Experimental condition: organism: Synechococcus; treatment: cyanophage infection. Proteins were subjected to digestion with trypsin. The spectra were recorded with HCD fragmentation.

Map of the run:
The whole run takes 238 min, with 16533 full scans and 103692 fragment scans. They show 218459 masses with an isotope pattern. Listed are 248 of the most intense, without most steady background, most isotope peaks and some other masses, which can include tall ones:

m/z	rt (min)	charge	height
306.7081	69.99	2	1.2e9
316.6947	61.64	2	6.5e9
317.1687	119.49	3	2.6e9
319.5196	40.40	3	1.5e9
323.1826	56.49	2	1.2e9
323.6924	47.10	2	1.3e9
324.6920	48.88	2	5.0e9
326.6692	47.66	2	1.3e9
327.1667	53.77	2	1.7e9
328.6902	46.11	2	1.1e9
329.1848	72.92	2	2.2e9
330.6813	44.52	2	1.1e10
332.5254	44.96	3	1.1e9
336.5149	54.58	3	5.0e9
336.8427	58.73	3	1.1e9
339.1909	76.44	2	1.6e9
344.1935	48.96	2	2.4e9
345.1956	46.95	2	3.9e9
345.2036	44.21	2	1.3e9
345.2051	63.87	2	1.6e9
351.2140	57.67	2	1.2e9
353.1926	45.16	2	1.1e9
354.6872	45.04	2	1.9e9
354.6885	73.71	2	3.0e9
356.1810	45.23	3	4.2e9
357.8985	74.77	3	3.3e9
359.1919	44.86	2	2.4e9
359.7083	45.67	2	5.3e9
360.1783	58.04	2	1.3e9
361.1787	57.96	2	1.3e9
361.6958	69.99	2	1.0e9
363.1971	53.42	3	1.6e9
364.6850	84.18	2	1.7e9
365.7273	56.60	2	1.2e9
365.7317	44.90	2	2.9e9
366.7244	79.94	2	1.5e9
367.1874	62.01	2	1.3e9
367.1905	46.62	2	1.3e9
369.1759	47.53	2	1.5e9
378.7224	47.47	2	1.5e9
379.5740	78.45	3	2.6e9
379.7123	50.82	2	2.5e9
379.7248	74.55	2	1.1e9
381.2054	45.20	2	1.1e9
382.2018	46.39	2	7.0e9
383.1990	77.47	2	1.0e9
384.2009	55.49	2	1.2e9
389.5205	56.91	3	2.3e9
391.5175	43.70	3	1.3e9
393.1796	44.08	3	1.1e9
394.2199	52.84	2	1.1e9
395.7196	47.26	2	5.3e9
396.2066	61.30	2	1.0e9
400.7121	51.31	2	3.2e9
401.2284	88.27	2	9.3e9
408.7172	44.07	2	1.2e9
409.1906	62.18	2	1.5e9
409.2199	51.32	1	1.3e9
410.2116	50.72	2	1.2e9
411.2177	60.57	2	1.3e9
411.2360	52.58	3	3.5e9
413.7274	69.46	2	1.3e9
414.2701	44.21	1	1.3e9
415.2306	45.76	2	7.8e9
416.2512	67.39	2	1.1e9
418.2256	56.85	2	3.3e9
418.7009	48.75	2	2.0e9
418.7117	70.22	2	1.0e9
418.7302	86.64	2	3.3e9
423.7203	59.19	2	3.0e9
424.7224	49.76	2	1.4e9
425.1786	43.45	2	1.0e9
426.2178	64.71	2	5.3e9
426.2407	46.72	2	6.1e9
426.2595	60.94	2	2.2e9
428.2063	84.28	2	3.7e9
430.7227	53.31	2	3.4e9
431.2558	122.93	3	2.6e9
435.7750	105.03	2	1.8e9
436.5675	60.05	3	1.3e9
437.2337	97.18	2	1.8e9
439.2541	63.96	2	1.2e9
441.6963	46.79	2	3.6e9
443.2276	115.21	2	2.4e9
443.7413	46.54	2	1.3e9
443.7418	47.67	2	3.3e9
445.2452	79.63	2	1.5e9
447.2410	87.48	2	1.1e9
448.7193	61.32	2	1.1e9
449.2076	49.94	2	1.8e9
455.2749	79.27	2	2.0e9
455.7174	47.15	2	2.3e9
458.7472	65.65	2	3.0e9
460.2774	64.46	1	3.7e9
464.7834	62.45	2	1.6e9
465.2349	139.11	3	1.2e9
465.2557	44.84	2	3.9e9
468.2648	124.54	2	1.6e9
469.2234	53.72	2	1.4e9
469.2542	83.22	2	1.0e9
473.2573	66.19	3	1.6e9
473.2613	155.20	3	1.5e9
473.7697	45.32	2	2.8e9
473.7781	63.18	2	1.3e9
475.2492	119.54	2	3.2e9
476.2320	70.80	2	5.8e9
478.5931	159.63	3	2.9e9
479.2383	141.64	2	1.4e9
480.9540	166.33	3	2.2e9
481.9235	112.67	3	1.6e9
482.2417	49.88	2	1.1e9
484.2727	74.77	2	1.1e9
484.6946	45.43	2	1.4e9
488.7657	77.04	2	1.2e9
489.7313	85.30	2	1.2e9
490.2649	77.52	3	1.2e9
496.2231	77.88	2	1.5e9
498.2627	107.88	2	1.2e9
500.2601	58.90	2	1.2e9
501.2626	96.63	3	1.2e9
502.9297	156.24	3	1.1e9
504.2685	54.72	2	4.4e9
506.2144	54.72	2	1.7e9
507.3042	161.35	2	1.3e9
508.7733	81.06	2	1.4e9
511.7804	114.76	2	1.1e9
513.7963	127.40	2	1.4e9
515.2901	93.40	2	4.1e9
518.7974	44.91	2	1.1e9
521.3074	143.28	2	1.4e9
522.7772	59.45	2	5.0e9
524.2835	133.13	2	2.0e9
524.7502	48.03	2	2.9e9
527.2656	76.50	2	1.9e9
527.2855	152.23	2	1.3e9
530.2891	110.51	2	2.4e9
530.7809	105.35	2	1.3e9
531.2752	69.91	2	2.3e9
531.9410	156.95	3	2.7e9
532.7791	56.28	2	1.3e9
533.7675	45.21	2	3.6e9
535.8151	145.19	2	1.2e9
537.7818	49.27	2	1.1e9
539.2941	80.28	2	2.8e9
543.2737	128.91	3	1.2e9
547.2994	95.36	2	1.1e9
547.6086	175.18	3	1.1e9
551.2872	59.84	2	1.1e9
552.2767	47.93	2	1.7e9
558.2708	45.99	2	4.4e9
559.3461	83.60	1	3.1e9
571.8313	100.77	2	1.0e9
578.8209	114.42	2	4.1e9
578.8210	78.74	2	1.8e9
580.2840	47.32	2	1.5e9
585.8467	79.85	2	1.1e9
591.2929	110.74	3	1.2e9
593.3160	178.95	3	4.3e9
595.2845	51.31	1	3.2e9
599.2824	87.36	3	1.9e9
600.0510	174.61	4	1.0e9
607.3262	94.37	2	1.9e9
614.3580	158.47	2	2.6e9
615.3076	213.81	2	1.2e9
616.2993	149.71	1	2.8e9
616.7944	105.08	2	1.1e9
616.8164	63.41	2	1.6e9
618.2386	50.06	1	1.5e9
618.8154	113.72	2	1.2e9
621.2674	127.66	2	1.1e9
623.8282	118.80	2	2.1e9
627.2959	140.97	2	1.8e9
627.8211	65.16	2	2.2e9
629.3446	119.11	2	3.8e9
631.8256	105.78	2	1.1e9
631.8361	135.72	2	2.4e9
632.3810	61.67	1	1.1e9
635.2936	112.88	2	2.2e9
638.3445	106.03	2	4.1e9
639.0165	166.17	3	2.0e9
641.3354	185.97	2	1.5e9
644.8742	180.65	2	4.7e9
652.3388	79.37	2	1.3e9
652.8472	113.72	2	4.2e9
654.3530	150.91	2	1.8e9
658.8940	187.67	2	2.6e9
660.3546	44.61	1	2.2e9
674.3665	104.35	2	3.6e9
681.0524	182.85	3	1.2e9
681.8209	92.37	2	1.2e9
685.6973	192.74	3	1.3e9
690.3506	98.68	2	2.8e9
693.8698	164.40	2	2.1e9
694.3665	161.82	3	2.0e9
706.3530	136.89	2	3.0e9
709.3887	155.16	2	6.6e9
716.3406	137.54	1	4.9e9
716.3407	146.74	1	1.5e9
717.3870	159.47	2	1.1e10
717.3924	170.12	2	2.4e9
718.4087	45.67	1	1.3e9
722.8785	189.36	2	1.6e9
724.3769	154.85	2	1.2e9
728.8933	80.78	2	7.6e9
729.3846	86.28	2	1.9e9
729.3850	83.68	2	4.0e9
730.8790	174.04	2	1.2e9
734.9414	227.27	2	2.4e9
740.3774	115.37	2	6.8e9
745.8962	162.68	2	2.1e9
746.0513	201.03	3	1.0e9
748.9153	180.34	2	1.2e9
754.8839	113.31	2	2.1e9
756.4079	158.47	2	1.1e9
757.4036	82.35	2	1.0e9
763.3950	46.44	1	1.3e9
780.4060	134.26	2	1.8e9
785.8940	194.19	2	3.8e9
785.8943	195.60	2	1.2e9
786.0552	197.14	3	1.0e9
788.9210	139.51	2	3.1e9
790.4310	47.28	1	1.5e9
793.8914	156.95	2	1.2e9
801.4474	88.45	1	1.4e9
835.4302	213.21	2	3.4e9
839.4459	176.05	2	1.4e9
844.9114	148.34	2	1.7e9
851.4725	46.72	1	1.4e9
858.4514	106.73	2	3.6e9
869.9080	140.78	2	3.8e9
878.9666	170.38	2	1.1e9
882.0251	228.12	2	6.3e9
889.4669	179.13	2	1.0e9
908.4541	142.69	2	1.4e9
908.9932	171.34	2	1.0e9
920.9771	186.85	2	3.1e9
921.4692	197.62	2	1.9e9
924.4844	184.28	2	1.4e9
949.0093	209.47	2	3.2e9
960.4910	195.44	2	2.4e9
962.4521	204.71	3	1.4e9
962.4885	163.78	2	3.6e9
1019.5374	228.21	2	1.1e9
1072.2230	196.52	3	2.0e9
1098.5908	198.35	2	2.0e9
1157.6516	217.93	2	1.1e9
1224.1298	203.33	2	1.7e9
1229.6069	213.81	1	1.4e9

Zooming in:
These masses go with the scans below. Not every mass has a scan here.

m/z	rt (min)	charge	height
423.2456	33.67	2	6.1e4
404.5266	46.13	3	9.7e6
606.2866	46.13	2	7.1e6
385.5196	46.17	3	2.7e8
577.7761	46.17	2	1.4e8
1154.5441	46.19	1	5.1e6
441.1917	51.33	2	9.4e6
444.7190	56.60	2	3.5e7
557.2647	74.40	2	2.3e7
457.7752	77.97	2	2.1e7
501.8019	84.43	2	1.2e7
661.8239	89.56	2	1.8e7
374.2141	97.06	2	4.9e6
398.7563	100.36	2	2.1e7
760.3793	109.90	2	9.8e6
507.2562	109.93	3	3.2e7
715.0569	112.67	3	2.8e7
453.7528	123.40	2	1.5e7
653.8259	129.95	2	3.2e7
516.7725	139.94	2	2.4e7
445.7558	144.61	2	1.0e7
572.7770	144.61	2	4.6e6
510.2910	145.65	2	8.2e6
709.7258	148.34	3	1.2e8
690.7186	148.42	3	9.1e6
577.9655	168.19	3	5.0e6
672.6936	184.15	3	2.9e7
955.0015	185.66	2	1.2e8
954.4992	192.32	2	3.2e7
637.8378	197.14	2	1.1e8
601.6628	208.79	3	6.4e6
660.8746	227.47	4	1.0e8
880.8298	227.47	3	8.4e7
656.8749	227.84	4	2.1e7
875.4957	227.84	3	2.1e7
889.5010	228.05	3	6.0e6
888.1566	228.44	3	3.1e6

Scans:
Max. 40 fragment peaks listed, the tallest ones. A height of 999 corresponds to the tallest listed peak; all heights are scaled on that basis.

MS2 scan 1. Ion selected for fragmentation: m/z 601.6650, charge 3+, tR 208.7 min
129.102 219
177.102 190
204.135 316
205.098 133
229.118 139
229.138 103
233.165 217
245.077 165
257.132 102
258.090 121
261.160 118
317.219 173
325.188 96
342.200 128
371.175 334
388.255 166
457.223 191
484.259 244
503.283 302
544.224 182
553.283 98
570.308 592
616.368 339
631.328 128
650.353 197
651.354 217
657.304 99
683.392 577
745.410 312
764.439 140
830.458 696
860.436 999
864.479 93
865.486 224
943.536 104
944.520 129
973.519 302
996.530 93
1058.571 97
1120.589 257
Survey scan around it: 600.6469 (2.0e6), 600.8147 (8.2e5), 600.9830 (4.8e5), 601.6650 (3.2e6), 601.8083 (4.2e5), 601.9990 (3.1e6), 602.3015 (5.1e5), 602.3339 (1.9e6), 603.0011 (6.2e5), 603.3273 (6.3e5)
Fragment ions:
mz,ion
204.135,y_2 +GK
317.219,y_3 +I
388.255,y_4 +A
503.283,y_5 +D
616.368,y_6 +L
745.410,y_7 +E
860.436,y_8 +D
973.519,y_9 +I
1120.589,y_10 +F
457.223,b_4
229.118,b_4^2
570.308,b_5 +I
683.392,b_6 +I
342.200,b_6^2
830.458,b_7 +F
943.536,b_8 +I
1058.571,b_9 +D
129.102,y_1-H2O
553.283,b_5-NH3
233.165,IF-CO internal
245.077,DE internal
258.090,PC[Carbamidomethyl] internal
261.160,IF internal
371.175,PC[Carbamidomethyl]I internal
484.259,PC[Carbamidomethyl]II internal
631.328,PC[Carbamidomethyl]IIF internal
Leading candidate: KAPC[Carbamidomethyl]IIFIDELDAIGK
Certainty: high

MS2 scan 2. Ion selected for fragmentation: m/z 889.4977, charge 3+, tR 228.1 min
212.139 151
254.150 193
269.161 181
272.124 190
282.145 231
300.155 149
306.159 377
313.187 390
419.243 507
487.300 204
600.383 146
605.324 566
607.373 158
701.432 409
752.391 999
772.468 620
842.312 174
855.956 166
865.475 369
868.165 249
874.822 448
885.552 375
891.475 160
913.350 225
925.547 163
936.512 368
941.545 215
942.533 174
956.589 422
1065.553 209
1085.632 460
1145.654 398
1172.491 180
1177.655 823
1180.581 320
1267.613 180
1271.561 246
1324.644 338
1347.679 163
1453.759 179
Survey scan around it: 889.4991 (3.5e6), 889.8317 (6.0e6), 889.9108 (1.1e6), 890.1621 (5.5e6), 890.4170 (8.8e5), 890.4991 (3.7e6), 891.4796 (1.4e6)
Fragment ions:
mz,ion
487.300,y_4
600.383,y_5 +L
701.432,y_6 +T
772.468,y_7 +A
885.552,y_8 +L
956.589,y_9 +A
1085.632,y_10 +E
607.373,y_11^2 +K
942.533,y_17^2
1177.655,y_21^2
313.187,b_3 +[Delta:H(2)C(2)]-TGK
1453.759,b_13
855.956,b_15^2 +KE
891.475,b_16^2 +A
1145.654,y_21-CH4SO^2
868.165,precursor-CH4SO^3
Leading candidate: [Delta:H(2)C(2)]-TGKPLM[Oxidation]IIAEDIEKEALATLVVNR
Certainty: very low

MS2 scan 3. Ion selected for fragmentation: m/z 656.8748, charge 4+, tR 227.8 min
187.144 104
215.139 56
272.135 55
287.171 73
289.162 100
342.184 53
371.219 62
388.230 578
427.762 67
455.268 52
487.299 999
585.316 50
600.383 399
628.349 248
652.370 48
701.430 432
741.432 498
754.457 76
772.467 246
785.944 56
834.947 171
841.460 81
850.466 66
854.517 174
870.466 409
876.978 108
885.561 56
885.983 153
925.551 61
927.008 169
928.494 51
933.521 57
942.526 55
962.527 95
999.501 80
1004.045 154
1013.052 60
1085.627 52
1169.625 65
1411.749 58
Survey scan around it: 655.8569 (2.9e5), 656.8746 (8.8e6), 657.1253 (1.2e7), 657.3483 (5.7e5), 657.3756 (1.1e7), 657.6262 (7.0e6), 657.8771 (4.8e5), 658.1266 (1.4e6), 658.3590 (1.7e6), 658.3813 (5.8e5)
Fragment ions:
mz,ion
289.162,y_2 +NR
388.230,y_3 +V
487.299,y_4 +V
600.383,y_5 +L
701.430,y_6 +T
772.467,y_7 +A
1085.627,y_10 +EAL
785.944,y_14^2
850.466,y_15^2 +E
885.983,y_16^2 +A
942.526,y_17^2 +I
287.171,b_3 +TGK
628.349,b_6 +PLM
741.432,b_7 +I
371.219,b_7^2
854.517,b_8 +I
427.762,b_8^2
925.551,b_9 +A
1169.625,b_11 +ED
585.316,b_11^2
1411.749,b_13 +IE
834.947,b_15^2 +KE
870.466,b_16^2 +A
927.008,b_17^2 +L
962.527,b_18^2 +A
1013.052,b_19^2 +T
272.135,y_2-NH3
754.457,y_7-H2O
841.460,y_15-H2O^2
876.978,y_16-H2O^2
933.521,y_17-H2O^2
1004.045,b_19-H2O^2
652.370,precursor-H2O^4
187.144,TL-CO internal
215.139,TL internal
342.184,PLM internal
455.268,PLMI internal
Leading candidate: TGKPLMIIAEDIEKEALATLVVNR
Certainty: high

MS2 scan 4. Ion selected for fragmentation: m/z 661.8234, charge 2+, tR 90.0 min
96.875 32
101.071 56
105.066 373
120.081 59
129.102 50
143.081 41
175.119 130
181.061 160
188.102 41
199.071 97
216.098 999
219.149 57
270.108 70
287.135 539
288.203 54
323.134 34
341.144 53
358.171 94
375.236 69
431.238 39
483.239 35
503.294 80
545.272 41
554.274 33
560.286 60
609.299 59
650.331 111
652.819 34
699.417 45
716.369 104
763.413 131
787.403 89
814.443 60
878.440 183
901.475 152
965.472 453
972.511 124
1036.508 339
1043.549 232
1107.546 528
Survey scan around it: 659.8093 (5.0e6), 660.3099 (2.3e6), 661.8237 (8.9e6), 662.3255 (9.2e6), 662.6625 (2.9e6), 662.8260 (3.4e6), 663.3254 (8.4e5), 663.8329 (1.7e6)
Fragment ions:
mz,ion
175.119,y_1 +R
288.203,y_2 +I
375.236,y_3 +S
503.294,y_4 +Q
650.331,y_5 +M[Oxidation]
763.413,y_6 +L
878.440,y_7 +D
965.472,y_8 +S
483.239,y_8^2
1036.508,y_9 +A
1107.546,y_10 +A
554.274,y_10^2
216.098,b_2 +SQ
287.135,b_3 +A
358.171,b_4 +A
699.417,y_6-CH4SO
814.443,y_7-CH4SO
901.475,y_8-CH4SO
972.511,y_9-CH4SO
1043.549,y_10-CH4SO
545.272,y_10-H2O^2
609.299,y_11-H2O^2
199.071,b_2-NH3
270.108,b_3-NH3
341.144,b_4-NH3
188.102,a_2
652.819,precursor-H2O^2
143.081,AA internal
101.071,imm. Q
Leading candidate: SQAASDLM[Oxidation]QSIR
Certainty: high

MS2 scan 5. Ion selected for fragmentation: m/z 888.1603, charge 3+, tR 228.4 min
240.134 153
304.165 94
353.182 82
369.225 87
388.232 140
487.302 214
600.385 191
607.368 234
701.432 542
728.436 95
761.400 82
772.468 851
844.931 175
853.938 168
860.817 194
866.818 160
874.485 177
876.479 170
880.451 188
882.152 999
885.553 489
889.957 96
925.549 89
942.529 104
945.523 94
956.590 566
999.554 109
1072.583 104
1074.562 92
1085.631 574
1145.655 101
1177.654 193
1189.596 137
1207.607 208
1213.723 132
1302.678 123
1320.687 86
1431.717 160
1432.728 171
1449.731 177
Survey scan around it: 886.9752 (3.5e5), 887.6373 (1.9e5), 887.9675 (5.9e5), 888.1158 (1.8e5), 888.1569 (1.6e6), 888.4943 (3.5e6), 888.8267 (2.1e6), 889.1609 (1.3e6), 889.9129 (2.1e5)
Fragment ions: none made
Leading candidate: not identified

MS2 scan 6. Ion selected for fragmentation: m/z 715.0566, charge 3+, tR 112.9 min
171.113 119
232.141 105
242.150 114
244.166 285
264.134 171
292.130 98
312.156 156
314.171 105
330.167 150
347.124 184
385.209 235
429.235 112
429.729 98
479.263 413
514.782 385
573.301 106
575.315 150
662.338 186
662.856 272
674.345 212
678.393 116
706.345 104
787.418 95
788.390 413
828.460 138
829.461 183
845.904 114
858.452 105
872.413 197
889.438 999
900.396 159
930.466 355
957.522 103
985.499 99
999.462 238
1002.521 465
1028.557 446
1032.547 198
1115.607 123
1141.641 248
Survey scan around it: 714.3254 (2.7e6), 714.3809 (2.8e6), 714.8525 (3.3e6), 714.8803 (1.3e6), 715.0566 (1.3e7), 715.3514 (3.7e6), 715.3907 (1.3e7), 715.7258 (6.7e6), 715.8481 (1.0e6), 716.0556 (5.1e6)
Fragment ions: none made
Leading candidate: none found

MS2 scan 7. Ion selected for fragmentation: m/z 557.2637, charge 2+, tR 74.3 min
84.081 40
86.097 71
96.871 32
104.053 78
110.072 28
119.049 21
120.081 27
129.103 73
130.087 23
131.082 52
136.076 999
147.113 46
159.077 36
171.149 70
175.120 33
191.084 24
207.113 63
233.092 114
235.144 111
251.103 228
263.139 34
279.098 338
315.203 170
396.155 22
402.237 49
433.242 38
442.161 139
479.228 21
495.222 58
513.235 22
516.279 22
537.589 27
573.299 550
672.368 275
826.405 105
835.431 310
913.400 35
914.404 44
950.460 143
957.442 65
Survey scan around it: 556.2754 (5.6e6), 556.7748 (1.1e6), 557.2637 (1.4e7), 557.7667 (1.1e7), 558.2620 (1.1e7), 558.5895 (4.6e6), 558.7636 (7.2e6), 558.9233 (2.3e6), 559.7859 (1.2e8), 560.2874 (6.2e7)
Fragment ions:
mz,ion
147.113,y_1 +K
315.203,y_3 +PA
402.237,y_4 +S
516.279,y_5 +N
573.299,y_6 +G
672.368,y_7 +V
835.431,y_8 +Y
950.460,y_9 +D
279.098,b_2 +YD
442.161,b_3 +Y
129.103,y_1-H2O
130.087,y_1-NH3
251.103,a_2
235.144,YV-CO internal
263.139,YV internal
84.081,imm. K-NH3
136.076,imm. Y
Leading candidate: YDYVGNSPAK
Certainty: high

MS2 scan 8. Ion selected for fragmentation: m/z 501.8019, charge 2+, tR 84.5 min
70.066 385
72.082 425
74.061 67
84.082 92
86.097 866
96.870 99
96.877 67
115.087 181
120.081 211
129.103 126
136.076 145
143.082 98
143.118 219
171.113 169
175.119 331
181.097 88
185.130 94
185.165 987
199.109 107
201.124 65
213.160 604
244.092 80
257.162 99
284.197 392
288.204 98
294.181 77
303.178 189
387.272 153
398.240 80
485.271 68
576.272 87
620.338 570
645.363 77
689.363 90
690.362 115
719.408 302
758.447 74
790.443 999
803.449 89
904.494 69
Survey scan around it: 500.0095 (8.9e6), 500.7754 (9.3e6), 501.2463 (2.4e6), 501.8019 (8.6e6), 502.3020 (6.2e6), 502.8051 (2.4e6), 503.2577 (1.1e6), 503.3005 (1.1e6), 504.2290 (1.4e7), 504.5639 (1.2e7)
Fragment ions:
mz,ion
175.119,y_1 +R
620.338,y_6
719.408,y_7 +V
790.443,y_8 +A
213.160,b_2 +VI
284.197,b_3 +A
257.162,y_2-NH3
185.165,a_2
143.118,AV-CO internal
171.113,AV internal
185.130,IA internal
72.082,imm. V
74.061,imm. T
86.097,imm. L/I
Leading candidate: VIAVGTTSVR
Certainty: fairly high

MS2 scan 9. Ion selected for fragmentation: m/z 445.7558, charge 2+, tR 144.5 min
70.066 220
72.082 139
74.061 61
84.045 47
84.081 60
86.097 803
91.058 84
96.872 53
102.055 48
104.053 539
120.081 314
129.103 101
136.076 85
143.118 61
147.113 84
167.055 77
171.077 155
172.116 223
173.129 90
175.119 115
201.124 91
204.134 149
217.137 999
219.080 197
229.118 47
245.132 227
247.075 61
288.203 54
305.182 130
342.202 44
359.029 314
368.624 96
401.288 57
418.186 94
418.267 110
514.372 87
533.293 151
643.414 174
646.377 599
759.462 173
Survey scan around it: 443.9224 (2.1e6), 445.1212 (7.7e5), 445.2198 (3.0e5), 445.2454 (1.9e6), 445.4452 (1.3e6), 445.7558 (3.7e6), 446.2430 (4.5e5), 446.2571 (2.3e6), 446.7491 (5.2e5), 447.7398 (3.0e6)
Fragment ions:
mz,ion
147.113,y_1 +K
204.134,y_2 +G
305.182,y_3 +T
418.267,y_4 +L
533.293,y_5 +D
646.377,y_6 +L
759.462,y_7 +L
245.132,b_2 +ML
129.103,y_1-H2O
201.124,y_4-NH3^2
217.137,a_2
229.118,LD internal
342.202,LLD internal
74.061,imm. T
84.081,imm. K-NH3
86.097,imm. L/I
104.053,imm. M
Leading candidate: MLLDLTGK
Certainty: high

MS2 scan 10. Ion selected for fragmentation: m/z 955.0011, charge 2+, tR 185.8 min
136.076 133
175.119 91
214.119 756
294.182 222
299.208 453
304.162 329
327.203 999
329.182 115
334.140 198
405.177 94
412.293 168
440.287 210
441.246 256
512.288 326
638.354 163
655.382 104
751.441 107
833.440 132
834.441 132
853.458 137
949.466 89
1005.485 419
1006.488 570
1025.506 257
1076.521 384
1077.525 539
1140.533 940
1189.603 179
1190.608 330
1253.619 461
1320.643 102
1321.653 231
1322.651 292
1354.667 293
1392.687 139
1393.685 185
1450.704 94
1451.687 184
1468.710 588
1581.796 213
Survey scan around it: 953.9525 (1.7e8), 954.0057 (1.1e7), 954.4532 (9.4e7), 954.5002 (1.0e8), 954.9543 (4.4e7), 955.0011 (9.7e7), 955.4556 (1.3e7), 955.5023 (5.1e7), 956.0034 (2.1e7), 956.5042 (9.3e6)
Fragment ions:
mz,ion
294.182,y_2 +FK
441.246,y_3 +F
512.288,y_4 +A
853.458,y_7 +QNV
1025.506,y_9 +GD
1140.533,y_10 +N[Deamidated]
1253.619,y_11 +L
1354.667,y_12 +T
1468.710,y_13 +N
1581.796,y_14 +I
214.119,b_3 +GGV
327.203,b_4 +I
440.287,b_5 +I
655.382,b_7 +NT
1451.687,y_13-NH3
638.354,b_7-NH3
751.441,b_8-NH3
299.208,a_4
412.293,a_5
329.182,INT internal
Leading candidate: GGVIINTLN[Deamidated]GDQNVAFFK selected as M+1
Certainty: fairly high

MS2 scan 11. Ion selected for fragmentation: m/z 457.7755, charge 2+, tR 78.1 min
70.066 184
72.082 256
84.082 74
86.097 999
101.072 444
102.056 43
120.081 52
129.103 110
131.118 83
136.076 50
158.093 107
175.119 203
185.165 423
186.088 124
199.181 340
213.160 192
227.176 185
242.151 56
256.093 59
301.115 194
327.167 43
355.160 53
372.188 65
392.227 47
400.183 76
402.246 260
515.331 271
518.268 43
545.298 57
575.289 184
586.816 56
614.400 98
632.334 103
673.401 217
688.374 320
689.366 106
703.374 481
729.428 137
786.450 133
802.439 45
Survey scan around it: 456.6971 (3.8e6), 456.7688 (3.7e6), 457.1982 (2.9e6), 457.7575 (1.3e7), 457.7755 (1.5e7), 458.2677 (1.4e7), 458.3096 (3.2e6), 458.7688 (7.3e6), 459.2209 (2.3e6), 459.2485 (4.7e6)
Fragment ions:
mz,ion
175.119,y_1 +R
673.401,y_7
242.151,b_2 +LQ
158.093,y_1-NH3
392.227,y_8-H2O^2
72.082,imm. V
86.097,imm. L/I
101.072,imm. Q
Leading candidate: LQGAVLSAR
Certainty: low

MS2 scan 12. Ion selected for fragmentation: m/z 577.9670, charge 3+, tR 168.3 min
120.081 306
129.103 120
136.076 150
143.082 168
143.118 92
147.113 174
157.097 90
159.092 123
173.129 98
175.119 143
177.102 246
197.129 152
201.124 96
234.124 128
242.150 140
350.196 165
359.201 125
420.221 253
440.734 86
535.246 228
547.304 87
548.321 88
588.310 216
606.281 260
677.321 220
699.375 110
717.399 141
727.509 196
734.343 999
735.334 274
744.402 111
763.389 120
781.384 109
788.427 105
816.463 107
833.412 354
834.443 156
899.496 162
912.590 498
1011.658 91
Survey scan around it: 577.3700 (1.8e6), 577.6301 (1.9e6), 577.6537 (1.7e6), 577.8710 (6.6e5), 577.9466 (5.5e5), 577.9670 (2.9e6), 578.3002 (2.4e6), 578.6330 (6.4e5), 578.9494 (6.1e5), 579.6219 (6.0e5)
Fragment ions: none made
Leading candidate: unassigned

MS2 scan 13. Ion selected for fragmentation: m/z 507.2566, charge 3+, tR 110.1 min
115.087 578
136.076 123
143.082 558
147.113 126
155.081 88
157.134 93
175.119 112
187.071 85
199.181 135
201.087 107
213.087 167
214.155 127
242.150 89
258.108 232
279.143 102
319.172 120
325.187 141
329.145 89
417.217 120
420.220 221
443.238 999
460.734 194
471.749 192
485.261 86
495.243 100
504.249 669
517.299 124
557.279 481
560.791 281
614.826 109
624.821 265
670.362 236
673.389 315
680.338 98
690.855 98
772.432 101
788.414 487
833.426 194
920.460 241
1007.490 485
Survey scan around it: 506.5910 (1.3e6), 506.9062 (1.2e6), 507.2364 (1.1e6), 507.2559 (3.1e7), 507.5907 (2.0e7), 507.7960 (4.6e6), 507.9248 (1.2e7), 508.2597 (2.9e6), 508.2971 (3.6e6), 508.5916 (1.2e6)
Fragment ions:
mz,ion
175.119,y_1 +R
319.172,y_3 +GS
420.220,y_4 +T
557.279,y_5 +H
279.143,y_5^2
670.362,y_6 +I
833.426,y_7 +Y
417.217,y_7^2
920.460,y_8 +S
460.734,y_8^2
1007.490,y_9 +S
504.249,y_9^2
560.791,y_10^2 +I
624.821,y_12^2 +GA
143.082,b_2 +AA
329.145,b_4 +EG
495.243,y_9-H2O^2
680.338,y_13-H2O^2
115.087,a_2
187.071,EG internal
201.087,AE internal
242.150,GAI internal
258.108,AEG internal
136.076,imm. Y
Leading candidate: AAEGAISSYIHTGSR
Certainty: high

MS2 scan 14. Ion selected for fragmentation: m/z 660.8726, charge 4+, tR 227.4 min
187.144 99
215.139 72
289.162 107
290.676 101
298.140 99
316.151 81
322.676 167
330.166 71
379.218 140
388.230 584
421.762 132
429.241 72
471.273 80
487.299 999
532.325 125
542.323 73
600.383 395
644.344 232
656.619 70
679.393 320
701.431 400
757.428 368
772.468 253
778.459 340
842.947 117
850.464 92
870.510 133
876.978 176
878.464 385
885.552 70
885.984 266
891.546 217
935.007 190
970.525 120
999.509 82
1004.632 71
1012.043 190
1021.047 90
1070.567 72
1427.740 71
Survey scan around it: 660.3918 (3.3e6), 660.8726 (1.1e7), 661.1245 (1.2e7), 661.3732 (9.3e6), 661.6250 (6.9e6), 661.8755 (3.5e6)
Against scan 3, this peptide measures about 15.99 Da heavier. The peaks in common include that scan's y_2, y_3, y_4, y_5, y_6, y_7, y_15^2 and y_16^2. Moved by the same mass, divided by the ion's charge: scan 3's b_6 to 644.344, b_7 to 757.428, b_7^2 to 379.218, b_8 to 870.510, b_13 to 1427.740.
Fragment ions:
mz,ion
289.162,y_2 +NR
388.230,y_3 +V
487.299,y_4 +V
600.383,y_5 +L
701.431,y_6 +T
772.468,y_7 +A
885.552,y_8 +L
850.464,y_15^2
885.984,y_16^2 +A
644.344,b_6
322.676,b_6^2
757.428,b_7 +I
379.218,b_7^2
870.510,b_8 +I
471.273,b_9^2 +A
1427.740,b_13
842.947,b_15^2 +KE
878.464,b_16^2 +A
935.007,b_17^2 +L
970.525,b_18^2 +A
1021.047,b_19^2 +T
876.978,y_16-H2O^2
1012.043,b_19-H2O^2
656.619,precursor-NH3^4
187.144,TL-CO internal
215.139,TL internal
Leading candidate: TGKPLM[Oxidation]IIAEDIEKEALATLVVNR
Certainty: high

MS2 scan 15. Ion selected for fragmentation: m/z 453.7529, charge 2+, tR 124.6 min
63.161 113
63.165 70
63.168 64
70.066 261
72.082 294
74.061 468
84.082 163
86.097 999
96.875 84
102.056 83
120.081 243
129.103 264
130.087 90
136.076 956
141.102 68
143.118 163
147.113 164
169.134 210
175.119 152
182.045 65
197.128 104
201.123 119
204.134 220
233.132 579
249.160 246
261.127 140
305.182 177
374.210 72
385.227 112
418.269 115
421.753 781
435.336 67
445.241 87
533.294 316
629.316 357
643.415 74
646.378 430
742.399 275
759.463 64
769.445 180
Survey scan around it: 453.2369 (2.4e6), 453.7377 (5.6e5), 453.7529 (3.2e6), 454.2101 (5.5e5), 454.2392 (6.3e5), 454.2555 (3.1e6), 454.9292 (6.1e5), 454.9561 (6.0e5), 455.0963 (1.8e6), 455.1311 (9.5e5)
Against scan 9, this peptide measures about 15.99 Da heavier. Shared peaks include scan 9's y_1, y_2, y_3, y_4, y_5, y_6 and y_7. Moved by the same mass: scan 9's b_2 to 261.127.
Fragment ions:
mz,ion
147.113,y_1 +K
204.134,y_2 +G
305.182,y_3 +T
418.269,y_4 +L
533.294,y_5 +D
646.378,y_6 +L
759.463,y_7 +L
261.127,b_2 +M[Oxidation]L
374.210,b_3 +L
129.103,y_1-H2O
130.087,y_1-NH3
201.123,y_4-NH3^2
197.128,b_2-CH4SO
233.132,a_2
421.753,precursor-CH4SO^2
445.241,precursor-NH3^2
74.061,imm. T
84.082,imm. K-NH3
86.097,imm. L/I
Leading candidate: M[Oxidation]LLDLTGK
Certainty: high

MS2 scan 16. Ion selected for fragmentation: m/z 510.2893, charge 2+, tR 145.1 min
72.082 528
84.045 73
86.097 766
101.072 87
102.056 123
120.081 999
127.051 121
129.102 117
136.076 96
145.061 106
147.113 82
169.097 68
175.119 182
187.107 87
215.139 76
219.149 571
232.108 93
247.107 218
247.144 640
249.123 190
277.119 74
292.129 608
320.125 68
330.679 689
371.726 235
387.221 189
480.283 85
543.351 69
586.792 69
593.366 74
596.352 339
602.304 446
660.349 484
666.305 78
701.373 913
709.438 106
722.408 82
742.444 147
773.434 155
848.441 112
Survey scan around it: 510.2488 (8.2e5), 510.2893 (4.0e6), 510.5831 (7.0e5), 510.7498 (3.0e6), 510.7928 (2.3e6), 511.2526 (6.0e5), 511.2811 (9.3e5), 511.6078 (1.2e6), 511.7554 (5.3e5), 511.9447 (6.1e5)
Fragment ions:
mz,ion
175.119,y_1 +R
660.349,y_6
330.679,y_6^2
773.434,y_7 +L
387.221,y_7^2
247.144,b_2 +FV
596.352,y_6-CH4SO
709.438,y_7-CH4SO
219.149,a_2
72.082,imm. V
86.097,imm. L/I
120.081,imm. F
Leading candidate: FVLPM[Oxidation]AIGR
Certainty: fairly high

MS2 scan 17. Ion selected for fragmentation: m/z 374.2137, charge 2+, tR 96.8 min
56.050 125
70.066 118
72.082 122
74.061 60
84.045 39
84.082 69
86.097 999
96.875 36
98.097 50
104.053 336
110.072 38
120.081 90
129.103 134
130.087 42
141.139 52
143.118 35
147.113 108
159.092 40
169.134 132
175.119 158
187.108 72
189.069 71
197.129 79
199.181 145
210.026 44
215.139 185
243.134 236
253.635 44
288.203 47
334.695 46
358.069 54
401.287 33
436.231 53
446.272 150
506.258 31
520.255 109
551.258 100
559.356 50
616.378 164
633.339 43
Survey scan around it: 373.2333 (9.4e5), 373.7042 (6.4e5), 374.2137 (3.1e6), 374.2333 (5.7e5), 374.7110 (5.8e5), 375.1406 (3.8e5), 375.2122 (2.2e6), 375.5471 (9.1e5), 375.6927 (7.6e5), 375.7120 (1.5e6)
Fragment ions:
mz,ion
175.119,y_1 +R
288.203,y_2 +L
446.272,y_4 +GT
559.356,y_5 +I
616.378,y_6 +G
189.069,b_2 +MG
197.129,TL-H2O internal
215.139,TL internal
74.061,imm. T
86.097,imm. L/I
104.053,imm. M
Leading candidate: MGIGTLR
Certainty: high

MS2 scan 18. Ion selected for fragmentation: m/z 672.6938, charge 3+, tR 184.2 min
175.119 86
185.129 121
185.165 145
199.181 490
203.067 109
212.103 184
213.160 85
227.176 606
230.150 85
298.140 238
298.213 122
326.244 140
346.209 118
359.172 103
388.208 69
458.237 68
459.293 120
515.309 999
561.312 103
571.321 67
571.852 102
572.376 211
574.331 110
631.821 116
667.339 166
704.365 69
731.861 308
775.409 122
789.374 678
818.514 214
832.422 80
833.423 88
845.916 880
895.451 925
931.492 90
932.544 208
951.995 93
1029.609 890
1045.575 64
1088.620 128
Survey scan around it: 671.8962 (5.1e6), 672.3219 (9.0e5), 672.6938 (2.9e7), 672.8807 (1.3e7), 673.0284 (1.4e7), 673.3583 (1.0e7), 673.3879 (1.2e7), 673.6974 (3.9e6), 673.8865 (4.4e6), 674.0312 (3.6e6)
Fragment ions:
mz,ion
175.119,y_1 +R
561.312,y_4 +TER
775.409,y_6 +VD
388.208,y_6^2
631.821,y_11^2
667.339,y_12^2 +A
731.861,y_13^2 +E
789.374,y_14^2 +D
845.916,y_15^2 +L
895.451,y_16^2 +V
951.995,y_17^2 +L
227.176,b_2 +LL
326.244,b_3 +V
199.181,a_2
185.129,AL internal
185.165,LV-CO internal
213.160,LV internal
Leading candidate: LLVLDEATSALDVDTERR
Certainty: high

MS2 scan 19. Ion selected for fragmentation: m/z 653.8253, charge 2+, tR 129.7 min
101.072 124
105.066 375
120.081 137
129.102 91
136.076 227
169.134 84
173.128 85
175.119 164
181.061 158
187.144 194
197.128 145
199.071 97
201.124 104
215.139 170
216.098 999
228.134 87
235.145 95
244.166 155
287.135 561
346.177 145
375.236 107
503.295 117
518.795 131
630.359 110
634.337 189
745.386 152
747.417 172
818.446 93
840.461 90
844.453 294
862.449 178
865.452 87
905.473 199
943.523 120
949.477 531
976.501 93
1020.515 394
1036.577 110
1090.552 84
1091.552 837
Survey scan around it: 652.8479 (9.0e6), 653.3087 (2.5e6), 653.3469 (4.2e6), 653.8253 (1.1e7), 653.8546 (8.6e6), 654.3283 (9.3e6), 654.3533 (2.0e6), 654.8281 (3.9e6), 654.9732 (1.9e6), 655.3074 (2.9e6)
Relative to scan 4, this peptide measures about 16.00 Da lighter. The peaks in common include scan 4's b_2, b_3, y_1, y_3 and y_4. Shifted by that mass: that scan's y_5 to 634.337, y_6 to 747.417, y_7 to 862.449, y_8 to 949.477, y_9 to 1020.515.
Fragment ions:
mz,ion
175.119,y_1 +R
375.236,y_3 +SI
503.295,y_4 +Q
634.337,y_5 +M
747.417,y_6 +L
862.449,y_7 +D
949.477,y_8 +S
1020.515,y_9 +A
1091.552,y_10 +A
216.098,b_2 +SQ
287.135,b_3 +A
199.071,b_2-NH3
173.128,SI-CO internal
201.124,SI internal
101.072,imm. Q
Leading candidate: SQAASDLMQSIR
Certainty: high

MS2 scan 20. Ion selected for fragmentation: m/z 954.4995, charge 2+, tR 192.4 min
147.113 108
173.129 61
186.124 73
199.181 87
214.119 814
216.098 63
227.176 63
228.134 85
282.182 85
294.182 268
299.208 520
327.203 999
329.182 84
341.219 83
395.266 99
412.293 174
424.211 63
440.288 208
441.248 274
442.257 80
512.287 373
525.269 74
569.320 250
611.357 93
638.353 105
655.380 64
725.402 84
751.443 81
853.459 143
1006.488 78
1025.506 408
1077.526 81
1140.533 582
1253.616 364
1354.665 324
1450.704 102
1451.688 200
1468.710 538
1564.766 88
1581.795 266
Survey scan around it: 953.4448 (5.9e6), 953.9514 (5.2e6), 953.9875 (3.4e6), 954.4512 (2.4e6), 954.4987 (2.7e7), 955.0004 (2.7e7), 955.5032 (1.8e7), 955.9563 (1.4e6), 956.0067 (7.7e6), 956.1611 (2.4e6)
Fragment ions:
mz,ion
147.113,y_1 +K
294.182,y_2 +F
441.248,y_3 +F
512.287,y_4 +A
611.357,y_5 +V
725.402,y_6 +N
853.459,y_7 +Q
1025.506,y_9 +GD
1140.533,y_10 +N[Deamidated]
1253.616,y_11 +L
1354.665,y_12 +T
1468.710,y_13 +N
1581.795,y_14 +I
214.119,b_3 +GGV
327.203,b_4 +I
440.288,b_5 +I
655.380,b_7 +NT
1451.688,y_13-NH3
1564.766,y_14-NH3
638.353,b_7-NH3
751.443,b_8-NH3
186.124,a_3
299.208,a_4
412.293,a_5
199.181,II-CO internal
216.098,NT internal
227.176,II internal
228.134,IN internal
329.182,INT internal
341.219,IIN internal
Leading candidate: GGVIINTLN[Deamidated]GDQNVAFFK
Certainty: high

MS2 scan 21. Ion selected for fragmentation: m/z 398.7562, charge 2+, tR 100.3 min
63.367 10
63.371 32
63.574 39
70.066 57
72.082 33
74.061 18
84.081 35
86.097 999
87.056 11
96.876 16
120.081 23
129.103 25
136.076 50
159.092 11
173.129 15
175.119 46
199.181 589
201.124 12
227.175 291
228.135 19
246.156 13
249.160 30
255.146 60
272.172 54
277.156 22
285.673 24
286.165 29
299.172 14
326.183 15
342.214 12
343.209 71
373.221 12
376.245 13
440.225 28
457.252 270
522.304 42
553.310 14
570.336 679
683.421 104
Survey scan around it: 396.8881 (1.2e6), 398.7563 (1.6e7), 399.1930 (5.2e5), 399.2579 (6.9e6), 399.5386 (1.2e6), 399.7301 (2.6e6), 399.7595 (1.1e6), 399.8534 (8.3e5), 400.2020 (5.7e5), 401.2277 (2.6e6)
Fragment ions:
mz,ion
175.119,y_1 +R
272.172,y_2 +P
343.209,y_3 +A
457.252,y_4 +N
570.336,y_5 +L
285.673,y_5^2
683.421,y_6 +L
342.214,y_6^2
227.175,b_2 +LL
255.146,y_2-NH3
326.183,y_3-NH3
440.225,y_4-NH3
553.310,y_5-NH3
277.156,y_5-NH3^2
199.181,a_2
228.135,LN internal
299.172,LNA internal
70.066,imm. P
86.097,imm. L/I
87.056,imm. N
Leading candidate: LLLNAPR
Certainty: high

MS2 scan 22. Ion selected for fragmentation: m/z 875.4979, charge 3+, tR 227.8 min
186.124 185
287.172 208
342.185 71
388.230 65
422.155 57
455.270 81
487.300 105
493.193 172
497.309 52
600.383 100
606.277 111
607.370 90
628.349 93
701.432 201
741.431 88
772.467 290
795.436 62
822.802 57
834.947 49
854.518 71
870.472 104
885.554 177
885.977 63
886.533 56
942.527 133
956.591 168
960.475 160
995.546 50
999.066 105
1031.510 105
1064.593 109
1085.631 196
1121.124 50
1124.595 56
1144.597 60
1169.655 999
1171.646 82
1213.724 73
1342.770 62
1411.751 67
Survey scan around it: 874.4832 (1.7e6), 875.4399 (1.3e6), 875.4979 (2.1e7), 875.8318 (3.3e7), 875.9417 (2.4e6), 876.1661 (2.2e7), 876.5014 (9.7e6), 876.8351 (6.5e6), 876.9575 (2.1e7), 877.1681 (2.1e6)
The same neutral mass as scan 3, at another charge and at about the same time. The peaks in common include scan 3's y_3, y_4, y_5, y_6, y_7, y_10, y_16^2 and y_17^2.
Fragment ions:
mz,ion
388.230,y_3 +VNR
487.300,y_4 +V
600.383,y_5 +L
701.432,y_6 +T
772.467,y_7 +A
885.554,y_8 +L
956.591,y_9 +A
1085.631,y_10 +E
1213.724,y_11 +K
607.370,y_11^2
1342.770,y_12 +E
885.977,y_16^2
942.527,y_17^2 +I
999.066,y_18^2 +I
1064.593,y_19^2 +M
1121.124,y_20^2 +L
1169.655,y_21^2 +P
822.802,y_22^3 +K
287.172,b_3 +TGK
497.309,b_5 +PL
628.349,b_6 +M
741.431,b_7 +I
854.518,b_8 +I
1411.751,b_13
834.947,b_15^2 +KE
870.472,b_16^2 +A
186.124,GK internal
342.185,PLM internal
455.270,PLMI internal
Leading candidate: TGKPLMIIAEDIEKEALATLVVNR
Certainty: high

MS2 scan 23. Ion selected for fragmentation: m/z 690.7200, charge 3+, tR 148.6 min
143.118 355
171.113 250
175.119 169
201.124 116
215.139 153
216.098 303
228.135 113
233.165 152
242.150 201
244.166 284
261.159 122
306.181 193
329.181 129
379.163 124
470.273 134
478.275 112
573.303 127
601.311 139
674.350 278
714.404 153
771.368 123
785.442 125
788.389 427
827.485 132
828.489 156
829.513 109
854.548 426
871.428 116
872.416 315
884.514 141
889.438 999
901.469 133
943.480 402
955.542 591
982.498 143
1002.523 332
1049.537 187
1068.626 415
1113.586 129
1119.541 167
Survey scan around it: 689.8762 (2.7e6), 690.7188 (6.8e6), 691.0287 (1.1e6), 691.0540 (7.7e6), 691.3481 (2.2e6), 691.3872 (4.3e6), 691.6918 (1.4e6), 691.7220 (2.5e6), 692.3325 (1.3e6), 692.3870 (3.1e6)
Fragment ions:
mz,ion
244.166,y_2 +PK
573.303,y_5 +NSQ
674.350,y_6 +T
788.389,y_7 +N
889.438,y_8 +T
1002.523,y_9 +I
171.113,b_2 +AV
242.150,b_3 +A
827.485,b_9
884.514,b_10 +G
955.542,b_11 +A
478.275,b_11^2
1068.626,b_12 +L
771.368,y_7-NH3
871.428,y_8-H2O
872.416,y_8-NH3
143.118,a_2
215.139,IT internal
216.098,TN internal
329.181,ITN internal
Leading candidate: AVAIMKAAAGALITNTNSQPK
Certainty: high

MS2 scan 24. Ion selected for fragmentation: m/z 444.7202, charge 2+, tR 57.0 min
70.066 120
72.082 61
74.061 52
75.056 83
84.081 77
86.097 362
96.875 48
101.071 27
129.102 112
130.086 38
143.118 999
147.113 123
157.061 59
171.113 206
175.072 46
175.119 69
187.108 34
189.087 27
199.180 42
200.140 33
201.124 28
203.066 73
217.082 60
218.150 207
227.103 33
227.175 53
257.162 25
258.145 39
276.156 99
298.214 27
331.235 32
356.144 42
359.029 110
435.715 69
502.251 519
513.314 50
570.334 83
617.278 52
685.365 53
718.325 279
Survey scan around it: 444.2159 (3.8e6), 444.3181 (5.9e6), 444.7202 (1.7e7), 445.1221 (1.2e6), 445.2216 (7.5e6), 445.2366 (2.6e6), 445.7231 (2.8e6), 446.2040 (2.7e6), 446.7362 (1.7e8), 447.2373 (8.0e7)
Fragment ions:
mz,ion
147.113,y_1 +K
276.156,y_2 +E
502.251,y_4 +PE
617.278,y_5 +D
718.325,y_6 +T
171.113,b_2 +GI
129.102,y_1-H2O
130.086,y_1-NH3
258.145,y_2-H2O
143.118,a_2
435.715,precursor-H2O^2
189.087,TD-CO internal
217.082,TD internal
227.103,PE internal
356.144,PEE internal
70.066,imm. P
74.061,imm. T
84.081,imm. K-NH3
86.097,imm. L/I
Leading candidate: GITDPEEK
Certainty: high

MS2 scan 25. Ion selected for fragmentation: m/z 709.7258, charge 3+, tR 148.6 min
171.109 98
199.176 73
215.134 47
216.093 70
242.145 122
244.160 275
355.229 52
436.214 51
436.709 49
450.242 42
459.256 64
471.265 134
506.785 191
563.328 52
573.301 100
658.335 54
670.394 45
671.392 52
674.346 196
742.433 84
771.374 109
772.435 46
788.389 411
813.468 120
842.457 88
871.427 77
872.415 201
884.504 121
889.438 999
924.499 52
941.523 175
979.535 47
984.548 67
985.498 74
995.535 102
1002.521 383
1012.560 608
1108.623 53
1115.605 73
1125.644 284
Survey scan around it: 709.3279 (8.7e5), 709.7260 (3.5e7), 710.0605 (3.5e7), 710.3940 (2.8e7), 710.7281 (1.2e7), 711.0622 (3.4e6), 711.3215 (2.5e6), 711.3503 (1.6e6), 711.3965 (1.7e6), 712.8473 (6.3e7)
Relative to scan 23, the neutral mass is about 57.02 Da heavier. The peaks in common include that scan's y_5, y_6, y_7, y_8 and y_9. Shifted by that mass, divided by the ion's charge: scan 23's b_9 to 884.504, b_10 to 941.523, b_11 to 1012.560, b_11^2 to 506.785, b_12 to 1125.644.
Fragment ions:
mz,ion
459.256,y_4
573.301,y_5 +N
674.346,y_6 +T
788.389,y_7 +N
889.438,y_8 +T
1002.521,y_9 +I
1115.605,y_10 +L
671.392,b_6
742.433,b_7 +A
813.468,b_8 +A
884.504,b_9 +A
941.523,b_10 +G
471.265,b_10^2
1012.560,b_11 +A
506.785,b_11^2
1125.644,b_12 +L
563.328,b_12^2
670.394,b_14^2 +IT
871.427,y_8-H2O
872.415,y_8-NH3
436.214,y_8-H2O^2
436.709,y_8-NH3^2
985.498,y_9-NH3
924.499,b_10-NH3
995.535,b_11-NH3
1108.623,b_12-NH3
Leading candidate: AVAIMK[Carbamidomethyl]AAAGALITNTNSQPK
Certainty: low
Other possibilities: AVAIM[Carbamidomethyl]KAAAGALITNTNSQPK [very low]

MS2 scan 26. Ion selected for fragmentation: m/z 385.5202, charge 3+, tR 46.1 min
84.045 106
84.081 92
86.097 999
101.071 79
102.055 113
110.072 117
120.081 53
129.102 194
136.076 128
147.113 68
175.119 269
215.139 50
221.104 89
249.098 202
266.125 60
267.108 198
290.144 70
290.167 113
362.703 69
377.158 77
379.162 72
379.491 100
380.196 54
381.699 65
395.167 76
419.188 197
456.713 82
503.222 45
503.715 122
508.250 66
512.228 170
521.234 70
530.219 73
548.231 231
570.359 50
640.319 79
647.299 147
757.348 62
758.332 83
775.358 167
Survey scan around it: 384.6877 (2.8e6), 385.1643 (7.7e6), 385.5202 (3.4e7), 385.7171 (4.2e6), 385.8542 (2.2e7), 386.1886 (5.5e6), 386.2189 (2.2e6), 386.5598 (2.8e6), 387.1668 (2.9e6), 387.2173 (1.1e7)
Fragment ions:
mz,ion
175.119,y_1 +R
290.144,y_2 +D
419.188,y_3 +E
548.231,y_4 +E
647.299,y_5 +V
775.358,y_6 +Q
456.713,y_7^2 +H
521.234,y_8^2 +E
380.196,b_3 +IEH
508.250,b_4 +Q
530.219,y_4-H2O
757.348,y_6-H2O
758.332,y_6-NH3
512.228,y_8-H2O^2
215.139,a_2
249.098,EH-H2O internal
266.125,HQ internal
267.108,EH internal
377.158,EHQ-H2O internal
395.167,EHQ internal
84.045,imm. E-H2O
86.097,imm. L/I
101.071,imm. Q
102.055,imm. E
110.072,imm. H
Leading candidate: IEHQVEEDR
Certainty: high

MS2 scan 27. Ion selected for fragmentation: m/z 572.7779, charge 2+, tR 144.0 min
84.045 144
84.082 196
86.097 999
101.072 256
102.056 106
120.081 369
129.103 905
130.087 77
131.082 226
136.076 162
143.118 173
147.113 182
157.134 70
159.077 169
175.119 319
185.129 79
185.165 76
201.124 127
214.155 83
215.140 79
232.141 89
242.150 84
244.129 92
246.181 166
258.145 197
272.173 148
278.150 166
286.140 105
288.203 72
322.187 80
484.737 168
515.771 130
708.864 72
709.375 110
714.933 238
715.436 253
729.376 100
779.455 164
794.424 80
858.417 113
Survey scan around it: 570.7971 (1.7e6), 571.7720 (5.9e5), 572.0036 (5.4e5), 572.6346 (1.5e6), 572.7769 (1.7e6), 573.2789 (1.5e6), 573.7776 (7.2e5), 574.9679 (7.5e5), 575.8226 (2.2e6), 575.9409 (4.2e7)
Fragment ions:
mz,ion
175.119,y_1 +R
322.187,y_2 +F
729.376,y_5 +FM[Oxidation]I
858.417,y_6 +E
159.077,b_2 +SA
794.424,y_6-CH4SO
484.737,y_7-H2O^2
131.082,a_2
84.045,imm. E-H2O
86.097,imm. L/I
101.072,imm. Q
102.056,imm. E
120.081,imm. F
Leading candidate: SAQEFM[Oxidation]IFR
Certainty: high

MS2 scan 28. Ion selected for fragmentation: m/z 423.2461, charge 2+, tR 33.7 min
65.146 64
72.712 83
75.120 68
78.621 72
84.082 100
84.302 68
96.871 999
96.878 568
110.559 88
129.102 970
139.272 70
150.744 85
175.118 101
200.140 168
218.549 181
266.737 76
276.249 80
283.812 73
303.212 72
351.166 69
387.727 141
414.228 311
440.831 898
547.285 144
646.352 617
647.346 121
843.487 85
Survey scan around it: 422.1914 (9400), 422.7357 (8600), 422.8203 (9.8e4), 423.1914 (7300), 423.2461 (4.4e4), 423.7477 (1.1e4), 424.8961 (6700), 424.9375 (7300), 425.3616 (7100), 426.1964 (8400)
Fragment ions:
mz,ion
175.118,y_1 +R
303.212,y_2 +K
547.285,y_4 +DE
646.352,y_5 +V
387.727,y_6^2 +K
200.140,b_2 +AK
414.228,b_4 +VD
84.082,imm. K-NH3
Leading candidate: AKVDEKR
Certainty: fairly high

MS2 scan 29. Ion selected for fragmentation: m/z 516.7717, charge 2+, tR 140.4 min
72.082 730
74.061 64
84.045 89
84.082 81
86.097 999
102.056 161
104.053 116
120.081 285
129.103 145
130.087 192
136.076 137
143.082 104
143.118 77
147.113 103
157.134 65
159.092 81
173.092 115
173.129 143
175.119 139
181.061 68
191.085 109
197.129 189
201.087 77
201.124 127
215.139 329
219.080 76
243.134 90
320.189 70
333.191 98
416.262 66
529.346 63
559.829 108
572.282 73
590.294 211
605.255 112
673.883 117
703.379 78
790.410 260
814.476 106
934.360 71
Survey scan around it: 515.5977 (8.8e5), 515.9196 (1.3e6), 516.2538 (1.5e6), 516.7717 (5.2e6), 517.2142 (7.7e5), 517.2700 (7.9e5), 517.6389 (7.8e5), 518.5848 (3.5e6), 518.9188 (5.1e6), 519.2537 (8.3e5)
Fragment ions:
mz,ion
147.113,y_1 +K
333.191,y_2 +W
590.294,y_4 +EQ
703.379,y_5 +L
790.410,y_6 +S
243.134,b_2 +EL
129.103,y_1-H2O
130.087,y_1-NH3
572.282,y_4-H2O
102.056,a_1
215.139,a_2
173.129,LS-CO internal
201.124,LS internal
84.045,imm. E-H2O
84.082,imm. K-NH3
86.097,imm. L/I
159.092,imm. W
Leading candidate: ELSLEQWK
Certainty: high

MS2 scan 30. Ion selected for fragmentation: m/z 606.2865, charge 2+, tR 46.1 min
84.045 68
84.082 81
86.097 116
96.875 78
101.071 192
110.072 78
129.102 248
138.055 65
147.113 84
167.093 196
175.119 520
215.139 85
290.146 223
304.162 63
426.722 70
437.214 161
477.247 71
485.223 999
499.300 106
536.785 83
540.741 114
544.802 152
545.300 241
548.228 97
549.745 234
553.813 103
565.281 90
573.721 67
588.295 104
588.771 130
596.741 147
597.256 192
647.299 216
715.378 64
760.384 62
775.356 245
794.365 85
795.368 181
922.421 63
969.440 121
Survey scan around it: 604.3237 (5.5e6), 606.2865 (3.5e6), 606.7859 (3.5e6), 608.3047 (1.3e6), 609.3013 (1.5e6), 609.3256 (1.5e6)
Relative to scan 26, this peptide measures about 57.02 Da heavier. The peaks in common include that scan's y_1, y_2, y_4, y_5 and y_6. Shifted by that mass, divided by the ion's charge: scan 26's b_3 to 437.214, y_7^2 to 485.223, y_8^2 to 549.745.
Fragment ions:
mz,ion
175.119,y_1 +R
290.146,y_2 +D
548.228,y_4 +EE
647.299,y_5 +V
775.356,y_6 +Q
969.440,y_7 +H[Carbamidomethyl]
485.223,y_7^2
549.745,y_8^2 +E
437.214,b_3 +IEH[Carbamidomethyl]
922.421,b_7
540.741,y_8-H2O^2
215.139,a_2
84.045,imm. E-H2O
86.097,imm. L/I
101.071,imm. Q
110.072,imm. H
Leading candidate: IEH[Carbamidomethyl]QVEEDR
Certainty: fairly high

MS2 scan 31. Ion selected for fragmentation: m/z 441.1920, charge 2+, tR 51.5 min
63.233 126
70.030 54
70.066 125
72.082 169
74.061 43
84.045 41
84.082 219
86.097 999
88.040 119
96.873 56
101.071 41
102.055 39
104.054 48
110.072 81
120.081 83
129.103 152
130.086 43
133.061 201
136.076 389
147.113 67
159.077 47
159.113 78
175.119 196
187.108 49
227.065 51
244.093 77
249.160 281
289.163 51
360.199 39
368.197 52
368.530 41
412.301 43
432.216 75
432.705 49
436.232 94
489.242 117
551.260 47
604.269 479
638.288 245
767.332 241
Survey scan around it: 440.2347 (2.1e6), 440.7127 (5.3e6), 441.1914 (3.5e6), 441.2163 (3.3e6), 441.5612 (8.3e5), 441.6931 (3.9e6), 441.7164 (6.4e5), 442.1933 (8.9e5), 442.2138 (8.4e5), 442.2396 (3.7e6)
Fragment ions:
mz,ion
175.119,y_1 +R
289.163,y_2 +N
436.232,y_3 +F
551.260,y_4 +D
638.288,y_5 +S
244.093,b_2 +DQ
227.065,b_2-NH3
88.040,a_1
84.045,imm. Q-NH3
101.071,imm. Q
120.081,imm. F
Leading candidate: DQSDFNR
Certainty: high

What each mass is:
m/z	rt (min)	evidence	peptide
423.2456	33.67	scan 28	AKVDEKR
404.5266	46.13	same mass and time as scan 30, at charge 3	IEH[Carbamidomethyl]QVEEDR
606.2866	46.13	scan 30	IEH[Carbamidomethyl]QVEEDR
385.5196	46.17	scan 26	IEHQVEEDR
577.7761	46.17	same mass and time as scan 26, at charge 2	IEHQVEEDR
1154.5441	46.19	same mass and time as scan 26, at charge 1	IEHQVEEDR
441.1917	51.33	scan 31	DQSDFNR
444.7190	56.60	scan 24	GITDPEEK
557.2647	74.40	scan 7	YDYVGNSPAK
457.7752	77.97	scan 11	LQGAVLSAR (only a guess)
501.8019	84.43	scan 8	VIAVGTTSVR
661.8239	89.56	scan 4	SQAASDLM[Oxidation]QSIR
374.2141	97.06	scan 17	MGIGTLR
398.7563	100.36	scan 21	LLLNAPR
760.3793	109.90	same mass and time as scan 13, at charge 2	AAEGAISSYIHTGSR
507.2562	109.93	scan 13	AAEGAISSYIHTGSR
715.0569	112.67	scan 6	no label
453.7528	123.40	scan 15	M[Oxidation]LLDLTGK
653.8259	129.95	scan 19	SQAASDLMQSIR
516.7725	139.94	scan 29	ELSLEQWK
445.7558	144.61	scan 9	MLLDLTGK
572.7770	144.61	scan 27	SAQEFM[Oxidation]IFR
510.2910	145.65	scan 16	FVLPM[Oxidation]AIGR
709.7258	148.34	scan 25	AVAIMK[Carbamidomethyl]AAAGALITNTNSQPK (uncertain)
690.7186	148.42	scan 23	AVAIMKAAAGALITNTNSQPK
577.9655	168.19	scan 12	no label
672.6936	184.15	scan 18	LLVLDEATSALDVDTERR
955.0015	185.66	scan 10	GGVIINTLN[Deamidated]GDQNVAFFK selected as M+1
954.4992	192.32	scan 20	GGVIINTLN[Deamidated]GDQNVAFFK
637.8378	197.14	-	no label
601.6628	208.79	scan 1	KAPC[Carbamidomethyl]IIFIDELDAIGK
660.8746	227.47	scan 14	TGKPLM[Oxidation]IIAEDIEKEALATLVVNR
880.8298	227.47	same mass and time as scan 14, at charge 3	TGKPLM[Oxidation]IIAEDIEKEALATLVVNR
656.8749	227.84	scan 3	TGKPLMIIAEDIEKEALATLVVNR
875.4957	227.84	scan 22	TGKPLMIIAEDIEKEALATLVVNR
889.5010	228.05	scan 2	[Delta:H(2)C(2)]-TGKPLM[Oxidation]IIAEDIEKEALATLVVNR (only a guess)
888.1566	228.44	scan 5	no label